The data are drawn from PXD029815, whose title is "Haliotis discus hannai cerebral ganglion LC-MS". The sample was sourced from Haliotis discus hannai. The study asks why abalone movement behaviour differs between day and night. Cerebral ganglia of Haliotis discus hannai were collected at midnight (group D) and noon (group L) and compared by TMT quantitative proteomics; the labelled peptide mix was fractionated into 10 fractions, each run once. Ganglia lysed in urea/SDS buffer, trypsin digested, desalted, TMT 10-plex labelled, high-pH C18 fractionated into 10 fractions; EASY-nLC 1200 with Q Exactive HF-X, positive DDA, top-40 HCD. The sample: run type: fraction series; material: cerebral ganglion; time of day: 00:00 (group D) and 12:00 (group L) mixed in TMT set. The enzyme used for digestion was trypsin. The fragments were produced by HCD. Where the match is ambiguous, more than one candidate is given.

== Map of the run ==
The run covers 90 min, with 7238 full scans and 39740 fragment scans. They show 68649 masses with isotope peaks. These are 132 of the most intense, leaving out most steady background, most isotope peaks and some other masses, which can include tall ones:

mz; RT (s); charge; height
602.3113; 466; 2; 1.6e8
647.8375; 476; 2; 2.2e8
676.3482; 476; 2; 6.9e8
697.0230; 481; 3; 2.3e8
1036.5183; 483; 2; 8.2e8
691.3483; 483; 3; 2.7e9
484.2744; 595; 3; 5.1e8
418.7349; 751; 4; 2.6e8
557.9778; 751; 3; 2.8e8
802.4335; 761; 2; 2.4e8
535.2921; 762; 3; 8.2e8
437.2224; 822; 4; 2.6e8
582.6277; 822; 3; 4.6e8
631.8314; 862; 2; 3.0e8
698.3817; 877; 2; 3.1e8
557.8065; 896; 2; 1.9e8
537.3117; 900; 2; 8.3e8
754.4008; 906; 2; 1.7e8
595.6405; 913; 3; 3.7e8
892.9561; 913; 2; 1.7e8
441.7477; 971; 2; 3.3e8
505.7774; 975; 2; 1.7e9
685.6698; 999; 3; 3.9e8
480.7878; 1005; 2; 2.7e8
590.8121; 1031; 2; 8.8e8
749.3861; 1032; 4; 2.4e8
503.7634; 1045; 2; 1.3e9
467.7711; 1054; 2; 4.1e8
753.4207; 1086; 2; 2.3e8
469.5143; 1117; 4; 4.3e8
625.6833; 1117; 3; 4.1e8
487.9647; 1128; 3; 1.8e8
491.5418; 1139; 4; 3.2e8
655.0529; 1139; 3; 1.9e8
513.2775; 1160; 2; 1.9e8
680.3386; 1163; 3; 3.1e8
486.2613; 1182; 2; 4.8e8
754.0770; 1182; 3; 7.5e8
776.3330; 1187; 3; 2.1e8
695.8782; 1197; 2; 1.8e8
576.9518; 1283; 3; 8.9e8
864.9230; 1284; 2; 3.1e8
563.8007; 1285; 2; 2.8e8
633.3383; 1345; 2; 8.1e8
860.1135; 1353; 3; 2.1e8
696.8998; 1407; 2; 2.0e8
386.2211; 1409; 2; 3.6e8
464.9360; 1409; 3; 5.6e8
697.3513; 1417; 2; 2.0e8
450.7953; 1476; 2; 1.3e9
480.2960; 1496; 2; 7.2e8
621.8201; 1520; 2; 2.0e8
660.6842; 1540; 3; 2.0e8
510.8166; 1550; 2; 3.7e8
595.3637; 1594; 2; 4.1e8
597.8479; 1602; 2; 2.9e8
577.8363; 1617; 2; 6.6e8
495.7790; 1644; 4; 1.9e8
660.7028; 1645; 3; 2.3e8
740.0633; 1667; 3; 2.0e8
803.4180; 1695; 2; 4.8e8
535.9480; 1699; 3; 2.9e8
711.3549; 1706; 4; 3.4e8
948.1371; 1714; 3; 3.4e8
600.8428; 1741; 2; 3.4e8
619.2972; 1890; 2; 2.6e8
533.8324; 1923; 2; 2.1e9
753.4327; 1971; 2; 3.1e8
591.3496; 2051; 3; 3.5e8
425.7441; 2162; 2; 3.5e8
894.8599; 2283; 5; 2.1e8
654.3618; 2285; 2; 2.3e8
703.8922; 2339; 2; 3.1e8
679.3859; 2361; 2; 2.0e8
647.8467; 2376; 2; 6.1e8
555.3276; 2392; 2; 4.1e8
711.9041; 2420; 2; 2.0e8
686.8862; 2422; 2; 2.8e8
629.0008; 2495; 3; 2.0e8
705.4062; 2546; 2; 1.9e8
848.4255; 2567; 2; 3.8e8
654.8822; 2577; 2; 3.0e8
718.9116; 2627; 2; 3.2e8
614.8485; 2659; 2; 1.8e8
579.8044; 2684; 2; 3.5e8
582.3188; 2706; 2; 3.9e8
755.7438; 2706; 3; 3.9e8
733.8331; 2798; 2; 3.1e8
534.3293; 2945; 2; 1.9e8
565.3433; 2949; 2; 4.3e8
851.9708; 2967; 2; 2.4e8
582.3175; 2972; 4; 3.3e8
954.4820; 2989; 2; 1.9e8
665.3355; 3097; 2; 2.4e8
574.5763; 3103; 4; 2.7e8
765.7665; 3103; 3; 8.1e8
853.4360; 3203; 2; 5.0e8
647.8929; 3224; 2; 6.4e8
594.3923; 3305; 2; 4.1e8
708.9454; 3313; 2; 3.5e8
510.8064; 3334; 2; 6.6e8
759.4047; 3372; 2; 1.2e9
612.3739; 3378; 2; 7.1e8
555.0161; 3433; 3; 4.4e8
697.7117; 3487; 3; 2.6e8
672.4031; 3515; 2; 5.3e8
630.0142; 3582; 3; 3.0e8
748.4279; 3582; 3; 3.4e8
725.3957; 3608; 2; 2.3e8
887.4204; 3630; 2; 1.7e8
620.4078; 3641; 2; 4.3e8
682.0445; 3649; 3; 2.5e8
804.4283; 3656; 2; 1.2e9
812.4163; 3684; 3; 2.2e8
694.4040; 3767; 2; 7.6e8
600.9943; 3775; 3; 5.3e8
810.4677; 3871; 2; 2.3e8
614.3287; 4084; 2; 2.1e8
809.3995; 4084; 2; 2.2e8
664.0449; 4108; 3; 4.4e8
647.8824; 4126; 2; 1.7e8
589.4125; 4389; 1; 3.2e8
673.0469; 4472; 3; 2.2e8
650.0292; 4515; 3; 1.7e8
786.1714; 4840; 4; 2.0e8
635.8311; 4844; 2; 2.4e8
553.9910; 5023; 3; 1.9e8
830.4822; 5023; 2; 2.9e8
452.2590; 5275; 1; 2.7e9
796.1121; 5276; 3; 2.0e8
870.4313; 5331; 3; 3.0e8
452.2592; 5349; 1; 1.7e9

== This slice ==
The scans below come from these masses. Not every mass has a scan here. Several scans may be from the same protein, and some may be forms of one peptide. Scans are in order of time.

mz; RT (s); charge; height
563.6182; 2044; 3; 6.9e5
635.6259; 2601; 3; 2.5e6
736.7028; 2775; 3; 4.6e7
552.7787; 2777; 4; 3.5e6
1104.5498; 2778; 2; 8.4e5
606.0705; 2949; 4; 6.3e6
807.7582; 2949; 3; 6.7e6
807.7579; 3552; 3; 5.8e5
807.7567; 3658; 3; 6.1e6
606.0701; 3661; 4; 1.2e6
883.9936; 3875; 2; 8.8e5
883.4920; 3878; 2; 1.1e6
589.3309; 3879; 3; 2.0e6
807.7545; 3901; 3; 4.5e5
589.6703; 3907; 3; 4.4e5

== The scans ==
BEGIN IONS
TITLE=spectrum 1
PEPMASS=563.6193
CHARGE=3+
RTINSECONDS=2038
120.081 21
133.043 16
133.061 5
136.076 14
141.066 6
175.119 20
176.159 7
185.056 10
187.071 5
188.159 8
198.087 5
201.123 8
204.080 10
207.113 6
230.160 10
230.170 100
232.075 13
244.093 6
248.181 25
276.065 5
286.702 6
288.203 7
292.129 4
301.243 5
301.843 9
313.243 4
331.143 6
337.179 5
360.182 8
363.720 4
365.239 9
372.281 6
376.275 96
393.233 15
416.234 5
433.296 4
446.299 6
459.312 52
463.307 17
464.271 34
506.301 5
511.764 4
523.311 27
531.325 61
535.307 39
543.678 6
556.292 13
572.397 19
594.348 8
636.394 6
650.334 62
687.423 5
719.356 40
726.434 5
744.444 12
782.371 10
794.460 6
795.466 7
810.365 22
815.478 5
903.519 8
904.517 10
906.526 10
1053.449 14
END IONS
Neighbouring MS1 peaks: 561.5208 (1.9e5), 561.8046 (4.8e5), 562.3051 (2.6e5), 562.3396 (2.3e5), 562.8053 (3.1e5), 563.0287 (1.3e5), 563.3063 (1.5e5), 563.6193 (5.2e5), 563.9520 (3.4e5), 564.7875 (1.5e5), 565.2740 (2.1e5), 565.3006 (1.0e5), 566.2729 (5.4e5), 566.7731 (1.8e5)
Putative IDs:
1. (tmt)-YAADC(cam)AGDLM(ox)K(tmt) (very high)
Protein: Hemocyanin type 1 (A0A7R6RYX0, Haliotis discus)
Fragment assignments:
- 376.275: y1
- 523.311: y2
- 636.394: y3
- 393.233: b1
- 464.271: b2
- 535.307: b3
- 650.334: b4
- 810.365: b5
- 1053.449: b8
- 459.312: y2-CH4SO
- 572.397: y3-CH4SO
- 687.423: y4-CH4SO
- 744.444: y5-CH4SO
- 815.478: y6-CH4SO
- 365.239: a1
- 782.371: a5
- 244.093: int AGD
- 133.043: Imm-C(cam)
- 136.076: Imm-Y
- 230.170: tag ion

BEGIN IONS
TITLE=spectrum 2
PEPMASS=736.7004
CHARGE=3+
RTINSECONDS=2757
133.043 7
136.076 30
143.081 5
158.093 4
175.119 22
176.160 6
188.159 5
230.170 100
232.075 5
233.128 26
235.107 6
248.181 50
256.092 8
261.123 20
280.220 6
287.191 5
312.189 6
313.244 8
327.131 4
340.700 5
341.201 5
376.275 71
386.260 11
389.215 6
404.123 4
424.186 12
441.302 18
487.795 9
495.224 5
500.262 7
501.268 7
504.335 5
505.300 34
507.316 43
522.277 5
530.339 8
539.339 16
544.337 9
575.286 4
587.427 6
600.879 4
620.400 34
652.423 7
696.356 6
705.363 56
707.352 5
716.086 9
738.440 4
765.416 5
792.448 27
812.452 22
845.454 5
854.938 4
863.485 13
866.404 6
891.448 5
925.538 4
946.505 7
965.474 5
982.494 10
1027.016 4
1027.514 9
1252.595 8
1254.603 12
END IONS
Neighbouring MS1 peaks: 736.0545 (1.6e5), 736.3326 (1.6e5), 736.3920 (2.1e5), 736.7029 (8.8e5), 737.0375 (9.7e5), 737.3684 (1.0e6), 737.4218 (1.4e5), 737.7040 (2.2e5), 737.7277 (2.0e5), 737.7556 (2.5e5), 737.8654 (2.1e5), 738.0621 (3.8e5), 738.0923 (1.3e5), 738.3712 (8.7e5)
Putative IDs:
1. M(ox)K(tmt)PYYAADC(cam)AGDLMK(tmt) (very high)
Protein: Hemocyanin type 1 (A0A7R6RYX0, Haliotis discus)
Fragment assignments:
- 376.275: y1
- 507.316: y2
- 620.400: y3
- 792.448: y5
- 863.485: y6
- 505.300: b2
- 765.416: b4
- 500.262: b6^2
- 441.302: b2-CH4SO
- 982.494: b6-NH3
- 404.123: int DC(cam)AG
- 424.186: int PYY
- 495.224: int PYYA
- 133.043: Imm-C(cam)
- 136.076: Imm-Y
- 230.170: tag ion

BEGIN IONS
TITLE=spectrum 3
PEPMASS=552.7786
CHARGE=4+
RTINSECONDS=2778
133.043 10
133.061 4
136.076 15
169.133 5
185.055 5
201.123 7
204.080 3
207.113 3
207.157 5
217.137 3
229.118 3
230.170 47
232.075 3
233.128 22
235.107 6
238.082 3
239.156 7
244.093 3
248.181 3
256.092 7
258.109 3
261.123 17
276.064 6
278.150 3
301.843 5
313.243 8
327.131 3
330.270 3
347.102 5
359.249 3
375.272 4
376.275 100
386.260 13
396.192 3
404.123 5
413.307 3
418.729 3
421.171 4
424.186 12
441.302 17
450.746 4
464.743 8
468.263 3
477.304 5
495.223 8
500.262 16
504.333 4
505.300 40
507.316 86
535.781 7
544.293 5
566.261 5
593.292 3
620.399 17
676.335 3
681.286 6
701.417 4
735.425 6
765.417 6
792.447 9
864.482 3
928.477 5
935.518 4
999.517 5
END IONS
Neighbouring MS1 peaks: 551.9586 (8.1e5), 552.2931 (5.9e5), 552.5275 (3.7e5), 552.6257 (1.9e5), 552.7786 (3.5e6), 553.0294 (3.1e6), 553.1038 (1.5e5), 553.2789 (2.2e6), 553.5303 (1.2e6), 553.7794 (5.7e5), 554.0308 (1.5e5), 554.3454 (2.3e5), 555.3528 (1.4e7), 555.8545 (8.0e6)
The same neutral mass as scan 2, in a different charge state and at about the same time. Shared peaks include that scan's b2, b4, b6^2, y1, y2, y3 and y5.
Putative IDs:
1. M(ox)K(tmt)PYYAADC(cam)AGDLMK(tmt) (very high)
Protein: Hemocyanin type 1 (A0A7R6RYX0, Haliotis discus)
Fragment assignments:
- 376.275: y1
- 507.316: y2
- 620.399: y3
- 735.425: y4
- 792.447: y5
- 505.300: b2
- 765.417: b4
- 928.477: b5
- 464.743: b5^2
- 999.517: b6
- 500.262: b6^2
- 535.781: b7^2
- 593.292: b8^2
- 359.249: y1-NH3
- 441.302: b2-CH4SO
- 701.417: b4-CH4SO
- 864.482: b5-CH4SO
- 935.518: b6-CH4SO
- 477.304: a2
- 201.123: int DL-CO
- 204.080: int C(cam)A-CO
- 207.113: int YA-CO
- 229.118: int DL
- 232.075: int C(cam)A
- 233.128: int PY-CO
- 235.107: int YA
- 244.093: int AGD
- 258.109: int AAD
- 261.123: int PY
- 276.064: int DC(cam)
- 327.131: int YY
- 347.102: int ADC(cam)
- 404.123: int DC(cam)AG
- 421.171: int YAAD
- 424.186: int PYY
- 495.223: int PYYA
- 566.261: int PYYAA
- 681.286: int PYYAAD
- 133.043: Imm-C(cam)
- 136.076: Imm-Y
- 230.170: tag ion

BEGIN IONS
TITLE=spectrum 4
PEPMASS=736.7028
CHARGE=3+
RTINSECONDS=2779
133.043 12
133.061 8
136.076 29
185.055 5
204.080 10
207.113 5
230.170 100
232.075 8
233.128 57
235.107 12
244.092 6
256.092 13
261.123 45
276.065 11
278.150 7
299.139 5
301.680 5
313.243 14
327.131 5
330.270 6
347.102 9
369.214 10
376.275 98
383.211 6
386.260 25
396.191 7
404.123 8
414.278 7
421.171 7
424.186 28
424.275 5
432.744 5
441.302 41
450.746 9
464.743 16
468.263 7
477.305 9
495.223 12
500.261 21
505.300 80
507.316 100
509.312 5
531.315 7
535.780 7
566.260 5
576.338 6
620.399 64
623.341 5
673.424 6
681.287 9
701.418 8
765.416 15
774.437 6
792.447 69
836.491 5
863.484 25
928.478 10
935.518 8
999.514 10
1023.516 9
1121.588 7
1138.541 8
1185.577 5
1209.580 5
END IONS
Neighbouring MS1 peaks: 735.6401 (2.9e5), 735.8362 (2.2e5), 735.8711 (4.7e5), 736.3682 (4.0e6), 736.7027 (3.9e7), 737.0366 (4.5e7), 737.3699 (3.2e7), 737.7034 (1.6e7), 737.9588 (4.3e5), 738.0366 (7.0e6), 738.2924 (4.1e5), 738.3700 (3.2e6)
The same neutral mass as scan 3, at another charge and at about the same time. The peaks in common include that scan's b5^2, b6, b6^2, b7^2, y1, y2, y3 and y5.
Putative IDs:
1. M(ox)K(tmt)PYYAADC(cam)AGDLMK(tmt) (very high)
Protein: Hemocyanin type 1 (A0A7R6RYX0, Haliotis discus)
Fragment assignments:
- 376.275: y1
- 507.316: y2
- 620.399: y3
- 792.447: y5
- 863.484: y6
- 1023.516: y7
- 1138.541: y8
- 1209.580: y9
- 505.300: b2
- 301.680: b3^2
- 765.416: b4
- 383.211: b4^2
- 928.478: b5
- 464.743: b5^2
- 999.514: b6
- 500.261: b6^2
- 535.780: b7^2
- 1185.577: b8
- 774.437: y5-H2O
- 441.302: b2-CH4SO
- 701.418: b4-CH4SO
- 935.518: b6-CH4SO
- 1121.588: b8-CH4SO
- 477.305: a2
- 204.080: int C(cam)A-CO
- 207.113: int YA-CO
- 232.075: int C(cam)A
- 233.128: int PY-CO
- 235.107: int YA
- 244.092: int AGD
- 261.123: int PY
- 276.065: int DC(cam)
- 299.139: int YY-CO
- 327.131: int YY
- 347.102: int ADC(cam)
- 404.123: int DC(cam)AG
- 421.171: int YAAD
- 424.186: int PYY
- 495.223: int PYYA
- 566.260: int PYYAA
- 681.287: int PYYAAD
- 133.043: Imm-C(cam)
- 136.076: Imm-Y
- 230.170: tag ion

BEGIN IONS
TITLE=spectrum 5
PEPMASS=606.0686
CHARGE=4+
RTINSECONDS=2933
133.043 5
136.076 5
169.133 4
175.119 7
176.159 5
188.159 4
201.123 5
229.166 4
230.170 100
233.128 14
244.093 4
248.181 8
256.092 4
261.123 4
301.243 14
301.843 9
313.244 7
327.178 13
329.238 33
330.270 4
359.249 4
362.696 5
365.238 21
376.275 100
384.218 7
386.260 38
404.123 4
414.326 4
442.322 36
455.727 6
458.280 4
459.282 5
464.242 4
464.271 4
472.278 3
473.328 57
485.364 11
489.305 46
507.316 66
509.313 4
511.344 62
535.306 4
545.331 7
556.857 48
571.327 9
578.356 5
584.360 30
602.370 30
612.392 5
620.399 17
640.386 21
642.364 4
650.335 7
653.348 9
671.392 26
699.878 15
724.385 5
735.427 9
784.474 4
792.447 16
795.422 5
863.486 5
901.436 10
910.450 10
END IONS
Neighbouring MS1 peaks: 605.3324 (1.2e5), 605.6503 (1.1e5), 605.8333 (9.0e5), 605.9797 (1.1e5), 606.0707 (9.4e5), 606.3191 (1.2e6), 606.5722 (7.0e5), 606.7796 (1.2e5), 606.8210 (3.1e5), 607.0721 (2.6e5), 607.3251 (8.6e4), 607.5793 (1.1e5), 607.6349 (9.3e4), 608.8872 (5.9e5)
Relative to scan 4, the neutral mass is about 213.16 Da heavier. Recurring here: scan 4's y1, y2, y3, y5 and y6. Shifted by that mass, divided by the ion's charge: that scan's b5^2 to 571.327, b7^2 to 642.364.
Putative IDs:
1. (tmt)-MK(tmt)PYYAADC(cam)AGDLMK(tmt) (very high)
Protein: Hemocyanin type 1 (A0A7R6RYX0, Haliotis discus)
Fragment assignments:
- 376.275: y1
- 507.316: y2
- 620.399: y3
- 735.427: y4
- 792.447: y5
- 863.486: y6
- 571.327: b5^2
- 642.364: b7^2
- 699.878: b8^2
- 901.436: b12^2
- 359.249: y1-NH3
- 489.305: y2-H2O
- 244.093: int AGD
- 404.123: int DC(cam)AG
- 133.043: Imm-C(cam)
- 136.076: Imm-Y
- 230.170: tag ion

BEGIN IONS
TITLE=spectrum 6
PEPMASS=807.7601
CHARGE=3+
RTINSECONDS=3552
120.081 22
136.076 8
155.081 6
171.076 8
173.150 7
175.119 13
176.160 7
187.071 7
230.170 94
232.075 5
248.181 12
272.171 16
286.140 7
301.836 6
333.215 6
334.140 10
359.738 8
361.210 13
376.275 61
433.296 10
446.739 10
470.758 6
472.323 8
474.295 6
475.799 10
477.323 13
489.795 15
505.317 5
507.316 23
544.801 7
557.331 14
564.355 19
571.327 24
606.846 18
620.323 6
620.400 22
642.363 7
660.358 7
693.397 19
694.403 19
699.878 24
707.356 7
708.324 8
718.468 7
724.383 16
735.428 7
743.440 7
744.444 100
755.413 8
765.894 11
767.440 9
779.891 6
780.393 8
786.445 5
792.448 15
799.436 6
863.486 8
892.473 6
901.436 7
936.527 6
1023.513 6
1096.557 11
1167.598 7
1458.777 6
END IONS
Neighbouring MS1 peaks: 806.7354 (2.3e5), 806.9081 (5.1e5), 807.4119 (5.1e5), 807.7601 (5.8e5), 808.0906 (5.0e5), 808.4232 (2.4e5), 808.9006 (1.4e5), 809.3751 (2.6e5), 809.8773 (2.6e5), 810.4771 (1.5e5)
Same neutral mass as scan 5, at another charge, but 10 min later. The peaks in common include scan 5's b8^2, b12^2, y1, y2, y3, y4, y5 and y6.
Putative IDs:
1. (tmt)-MK(tmt)PYYAADC(cam)AGDLMK(tmt) (very high)
Protein: Hemocyanin type 1 (A0A7R6RYX0, Haliotis discus)
Fragment assignments:
- 376.275: y1
- 507.316: y2
- 620.400: y3
- 735.428: y4
- 792.448: y5
- 863.486: y6
- 1023.513: y7
- 361.210: b1
- 718.468: b2
- 359.738: b2^2
- 489.795: b4^2
- 571.327: b5^2
- 606.846: b6^2
- 642.363: b7^2
- 699.878: b8^2
- 779.891: b9^2
- 901.436: b12^2
- 333.215: a1
- 286.140: int GDL
- 136.076: Imm-Y
- 230.170: tag ion
- 780.393: b9^2 13C

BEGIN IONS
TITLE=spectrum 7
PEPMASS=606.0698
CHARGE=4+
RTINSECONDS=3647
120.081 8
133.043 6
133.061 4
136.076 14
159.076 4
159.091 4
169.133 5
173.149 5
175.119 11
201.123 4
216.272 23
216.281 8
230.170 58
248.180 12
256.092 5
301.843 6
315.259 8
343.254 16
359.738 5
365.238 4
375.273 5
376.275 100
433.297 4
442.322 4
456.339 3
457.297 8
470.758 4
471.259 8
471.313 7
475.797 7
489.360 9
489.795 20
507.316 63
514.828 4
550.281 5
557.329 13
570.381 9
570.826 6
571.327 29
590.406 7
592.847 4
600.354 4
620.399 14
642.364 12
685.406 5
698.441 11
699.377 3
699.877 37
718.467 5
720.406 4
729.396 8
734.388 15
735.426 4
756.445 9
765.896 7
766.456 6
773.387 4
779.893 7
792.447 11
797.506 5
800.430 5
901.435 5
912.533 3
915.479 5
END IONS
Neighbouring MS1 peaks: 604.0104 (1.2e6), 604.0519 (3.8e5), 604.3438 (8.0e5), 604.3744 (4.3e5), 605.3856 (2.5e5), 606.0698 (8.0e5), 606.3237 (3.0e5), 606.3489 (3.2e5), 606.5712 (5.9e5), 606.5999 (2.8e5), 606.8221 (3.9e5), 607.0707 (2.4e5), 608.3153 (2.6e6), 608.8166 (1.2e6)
The same precursor as scan 5, but 12 min later. Recurring here: that scan's b7^2, b8^2, b12^2, y1, y2, y3, y4 and y5.
Putative IDs:
1. (tmt)-MK(tmt)PYYAADC(cam)AGDLMK(tmt) (very high)
Protein: Hemocyanin type 1 (A0A7R6RYX0, Haliotis discus)
Fragment assignments:
- 376.275: y1
- 507.316: y2
- 620.399: y3
- 735.426: y4
- 792.447: y5
- 718.467: b2
- 359.738: b2^2
- 489.795: b4^2
- 571.327: b5^2
- 642.364: b7^2
- 699.877: b8^2
- 779.893: b9^2
- 901.435: b12^2
- 797.506: b3-H2O
- 133.043: Imm-C(cam)
- 136.076: Imm-Y
- 230.170: tag ion

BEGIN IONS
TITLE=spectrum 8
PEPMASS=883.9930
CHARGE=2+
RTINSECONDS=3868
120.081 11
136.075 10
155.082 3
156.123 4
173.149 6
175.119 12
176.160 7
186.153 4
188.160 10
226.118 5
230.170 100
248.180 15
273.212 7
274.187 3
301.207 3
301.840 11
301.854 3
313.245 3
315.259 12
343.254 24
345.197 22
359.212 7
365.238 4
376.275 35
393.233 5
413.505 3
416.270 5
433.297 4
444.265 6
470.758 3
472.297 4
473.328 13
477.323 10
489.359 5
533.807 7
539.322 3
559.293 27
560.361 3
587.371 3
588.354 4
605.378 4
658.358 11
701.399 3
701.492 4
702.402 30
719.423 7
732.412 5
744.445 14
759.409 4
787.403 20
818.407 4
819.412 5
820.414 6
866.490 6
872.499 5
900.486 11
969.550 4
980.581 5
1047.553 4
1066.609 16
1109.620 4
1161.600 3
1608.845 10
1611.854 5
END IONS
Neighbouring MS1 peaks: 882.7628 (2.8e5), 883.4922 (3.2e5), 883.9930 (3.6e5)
Putative IDs:
1. (tmt)-DVDVELFNQTK(tmt) as its M+1 isotope (very high)
Protein: Hemocyanin type 1 (A0A7R6RYX0, Haliotis discus)
Fragment assignments:
- 376.275: y1
- 477.323: y2
- 605.378: y3
- 719.423: y4
- 866.490: y5
- 345.197: b1
- 444.265: b2
- 559.293: b3
- 658.358: b4
- 787.403: b5
- 900.486: b6
- 1047.553: b7
- 1161.600: b8
- 587.371: y3-H2O
- 588.354: y3-NH3
- 702.402: y4-NH3
- 416.270: a2
- 759.409: a5
- 120.081: Imm-F
- 230.170: tag ion

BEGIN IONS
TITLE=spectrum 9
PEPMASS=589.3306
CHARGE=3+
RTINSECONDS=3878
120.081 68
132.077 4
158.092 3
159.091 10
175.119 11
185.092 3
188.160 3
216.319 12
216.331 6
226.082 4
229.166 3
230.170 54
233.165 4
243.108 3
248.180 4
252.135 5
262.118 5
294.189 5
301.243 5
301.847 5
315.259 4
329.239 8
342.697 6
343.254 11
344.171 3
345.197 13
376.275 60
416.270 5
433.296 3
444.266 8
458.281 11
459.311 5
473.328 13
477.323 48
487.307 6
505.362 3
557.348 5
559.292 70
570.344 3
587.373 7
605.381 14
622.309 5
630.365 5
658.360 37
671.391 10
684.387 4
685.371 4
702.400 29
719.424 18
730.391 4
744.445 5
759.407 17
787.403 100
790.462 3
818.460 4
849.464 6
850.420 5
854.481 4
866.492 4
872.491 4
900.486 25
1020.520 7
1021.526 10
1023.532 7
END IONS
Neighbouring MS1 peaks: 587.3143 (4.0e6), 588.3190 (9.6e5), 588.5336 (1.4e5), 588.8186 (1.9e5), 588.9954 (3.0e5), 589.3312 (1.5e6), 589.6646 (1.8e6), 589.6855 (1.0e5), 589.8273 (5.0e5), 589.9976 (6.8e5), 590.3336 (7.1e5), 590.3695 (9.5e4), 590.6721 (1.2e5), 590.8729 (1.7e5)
Putative IDs:
1. (tmt)-DVDVELFNQTK(tmt) (very high)
Protein: Hemocyanin type 1 (A0A7R6RYX0, Haliotis discus)
Fragment assignments:
- 376.275: y1
- 477.323: y2
- 605.381: y3
- 719.424: y4
- 866.492: y5
- 345.197: b1
- 444.266: b2
- 559.292: b3
- 658.360: b4
- 787.403: b5
- 900.486: b6
- 459.311: y2-H2O
- 587.373: y3-H2O
- 294.189: y3-H2O^2
- 702.400: y4-NH3
- 849.464: y5-NH3
- 416.270: a2
- 630.365: a4
- 759.407: a5
- 872.491: a6
- 243.108: int NQ
- 262.118: int FN
- 120.081: Imm-F
- 230.170: tag ion

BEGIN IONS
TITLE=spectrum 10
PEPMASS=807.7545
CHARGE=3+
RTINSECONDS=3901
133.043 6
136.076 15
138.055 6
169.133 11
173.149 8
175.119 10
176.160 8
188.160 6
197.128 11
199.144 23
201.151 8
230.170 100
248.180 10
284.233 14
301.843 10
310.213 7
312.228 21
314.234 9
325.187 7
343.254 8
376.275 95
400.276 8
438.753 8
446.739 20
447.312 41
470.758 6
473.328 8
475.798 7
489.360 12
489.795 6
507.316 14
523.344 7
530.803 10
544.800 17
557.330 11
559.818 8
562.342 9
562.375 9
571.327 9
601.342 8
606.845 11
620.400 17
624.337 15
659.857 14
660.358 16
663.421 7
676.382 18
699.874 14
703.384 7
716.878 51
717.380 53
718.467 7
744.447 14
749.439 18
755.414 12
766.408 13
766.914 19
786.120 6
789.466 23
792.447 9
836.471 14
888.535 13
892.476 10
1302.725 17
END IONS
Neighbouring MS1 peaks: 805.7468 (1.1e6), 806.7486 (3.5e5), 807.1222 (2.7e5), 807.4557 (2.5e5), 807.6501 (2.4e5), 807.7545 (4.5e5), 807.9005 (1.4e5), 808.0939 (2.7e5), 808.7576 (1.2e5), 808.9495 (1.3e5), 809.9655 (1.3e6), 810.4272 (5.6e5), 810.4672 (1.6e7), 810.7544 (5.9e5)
Same neutral mass as scan 5, in a different charge state, but 16 min later. The peaks in common include that scan's b5^2, b8^2, y1, y2, y3 and y5.
Putative IDs:
1. (tmt)-MK(tmt)PYYAADC(cam)AGDLMK(tmt) (high)
Protein: Hemocyanin type 1 (A0A7R6RYX0, Haliotis discus)
Fragment assignments:
- 376.275: y1
- 507.316: y2
- 620.400: y3
- 792.447: y5
- 718.467: b2
- 489.795: b4^2
- 571.327: b5^2
- 606.845: b6^2
- 699.874: b8^2
- 133.043: Imm-C(cam)
- 136.076: Imm-Y
- 230.170: tag ion

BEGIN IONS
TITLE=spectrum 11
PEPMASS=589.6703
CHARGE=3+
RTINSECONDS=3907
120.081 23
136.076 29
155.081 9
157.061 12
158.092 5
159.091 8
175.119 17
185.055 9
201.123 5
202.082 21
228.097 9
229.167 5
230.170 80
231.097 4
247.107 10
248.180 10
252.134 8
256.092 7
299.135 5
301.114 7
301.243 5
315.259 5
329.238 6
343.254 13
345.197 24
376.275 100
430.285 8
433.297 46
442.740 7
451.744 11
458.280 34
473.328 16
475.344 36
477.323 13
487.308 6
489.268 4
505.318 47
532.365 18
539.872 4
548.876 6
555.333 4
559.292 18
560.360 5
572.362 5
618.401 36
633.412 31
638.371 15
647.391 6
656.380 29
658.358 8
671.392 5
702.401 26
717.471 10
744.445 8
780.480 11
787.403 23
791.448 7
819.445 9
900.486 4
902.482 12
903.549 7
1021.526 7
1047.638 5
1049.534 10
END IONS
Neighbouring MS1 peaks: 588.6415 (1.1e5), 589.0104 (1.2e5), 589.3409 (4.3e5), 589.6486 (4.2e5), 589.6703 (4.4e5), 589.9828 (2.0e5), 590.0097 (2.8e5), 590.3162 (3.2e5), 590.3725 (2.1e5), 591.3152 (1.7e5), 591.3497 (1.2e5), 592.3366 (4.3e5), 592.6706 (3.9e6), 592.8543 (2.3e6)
Putative IDs:
1. (tmt)-DVDVELFNQTK(tmt) as its M+1 isotope (high)
Protein: Hemocyanin type 1 (A0A7R6RYX0, Haliotis discus)
Fragment assignments:
- 376.275: y1
- 477.323: y2
- 345.197: b1
- 559.292: b3
- 658.358: b4
- 787.403: b5
- 900.486: b6
- 702.401: y4-NH3
- 489.268: int VELF
- 120.081: Imm-F
- 230.170: tag ion

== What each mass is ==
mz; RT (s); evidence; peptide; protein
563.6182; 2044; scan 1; (tmt)-YAADC(cam)AGDLM(ox)K(tmt); Hemocyanin type 1 (A0A7R6RYX0)
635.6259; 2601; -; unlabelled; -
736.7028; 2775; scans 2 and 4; M(ox)K(tmt)PYYAADC(cam)AGDLMK(tmt); Hemocyanin type 1 (A0A7R6RYX0)
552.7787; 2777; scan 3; M(ox)K(tmt)PYYAADC(cam)AGDLMK(tmt); Hemocyanin type 1 (A0A7R6RYX0)
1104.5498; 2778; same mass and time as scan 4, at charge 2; M(ox)K(tmt)PYYAADC(cam)AGDLMK(tmt); Hemocyanin type 1 (A0A7R6RYX0)
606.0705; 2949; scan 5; (tmt)-MK(tmt)PYYAADC(cam)AGDLMK(tmt); Hemocyanin type 1 (A0A7R6RYX0)
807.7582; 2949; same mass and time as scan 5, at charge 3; (tmt)-MK(tmt)PYYAADC(cam)AGDLMK(tmt); Hemocyanin type 1 (A0A7R6RYX0)
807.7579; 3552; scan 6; (tmt)-MK(tmt)PYYAADC(cam)AGDLMK(tmt); Hemocyanin type 1 (A0A7R6RYX0)
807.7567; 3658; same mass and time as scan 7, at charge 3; (tmt)-MK(tmt)PYYAADC(cam)AGDLMK(tmt); Hemocyanin type 1 (A0A7R6RYX0)
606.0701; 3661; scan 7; (tmt)-MK(tmt)PYYAADC(cam)AGDLMK(tmt); Hemocyanin type 1 (A0A7R6RYX0)
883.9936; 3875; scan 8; (tmt)-DVDVELFNQTK(tmt) as its M+1 isotope; Hemocyanin type 1 (A0A7R6RYX0)
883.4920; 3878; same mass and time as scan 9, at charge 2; (tmt)-DVDVELFNQTK(tmt); Hemocyanin type 1 (A0A7R6RYX0)
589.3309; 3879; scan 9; (tmt)-DVDVELFNQTK(tmt); Hemocyanin type 1 (A0A7R6RYX0)
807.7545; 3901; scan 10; (tmt)-MK(tmt)PYYAADC(cam)AGDLMK(tmt); Hemocyanin type 1 (A0A7R6RYX0)
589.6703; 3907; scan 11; (tmt)-DVDVELFNQTK(tmt) as its M+1 isotope; Hemocyanin type 1 (A0A7R6RYX0)

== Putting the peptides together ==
- Scans 1, 2, 3, 4, 5, 6, 7, 8, 9, 10 and 11: 3 peptides of Hemocyanin type 1 (A0A7R6RYX0, Haliotis discus). These scans cover residues 3057-3067 and 3147-3161 of its 3420 residues.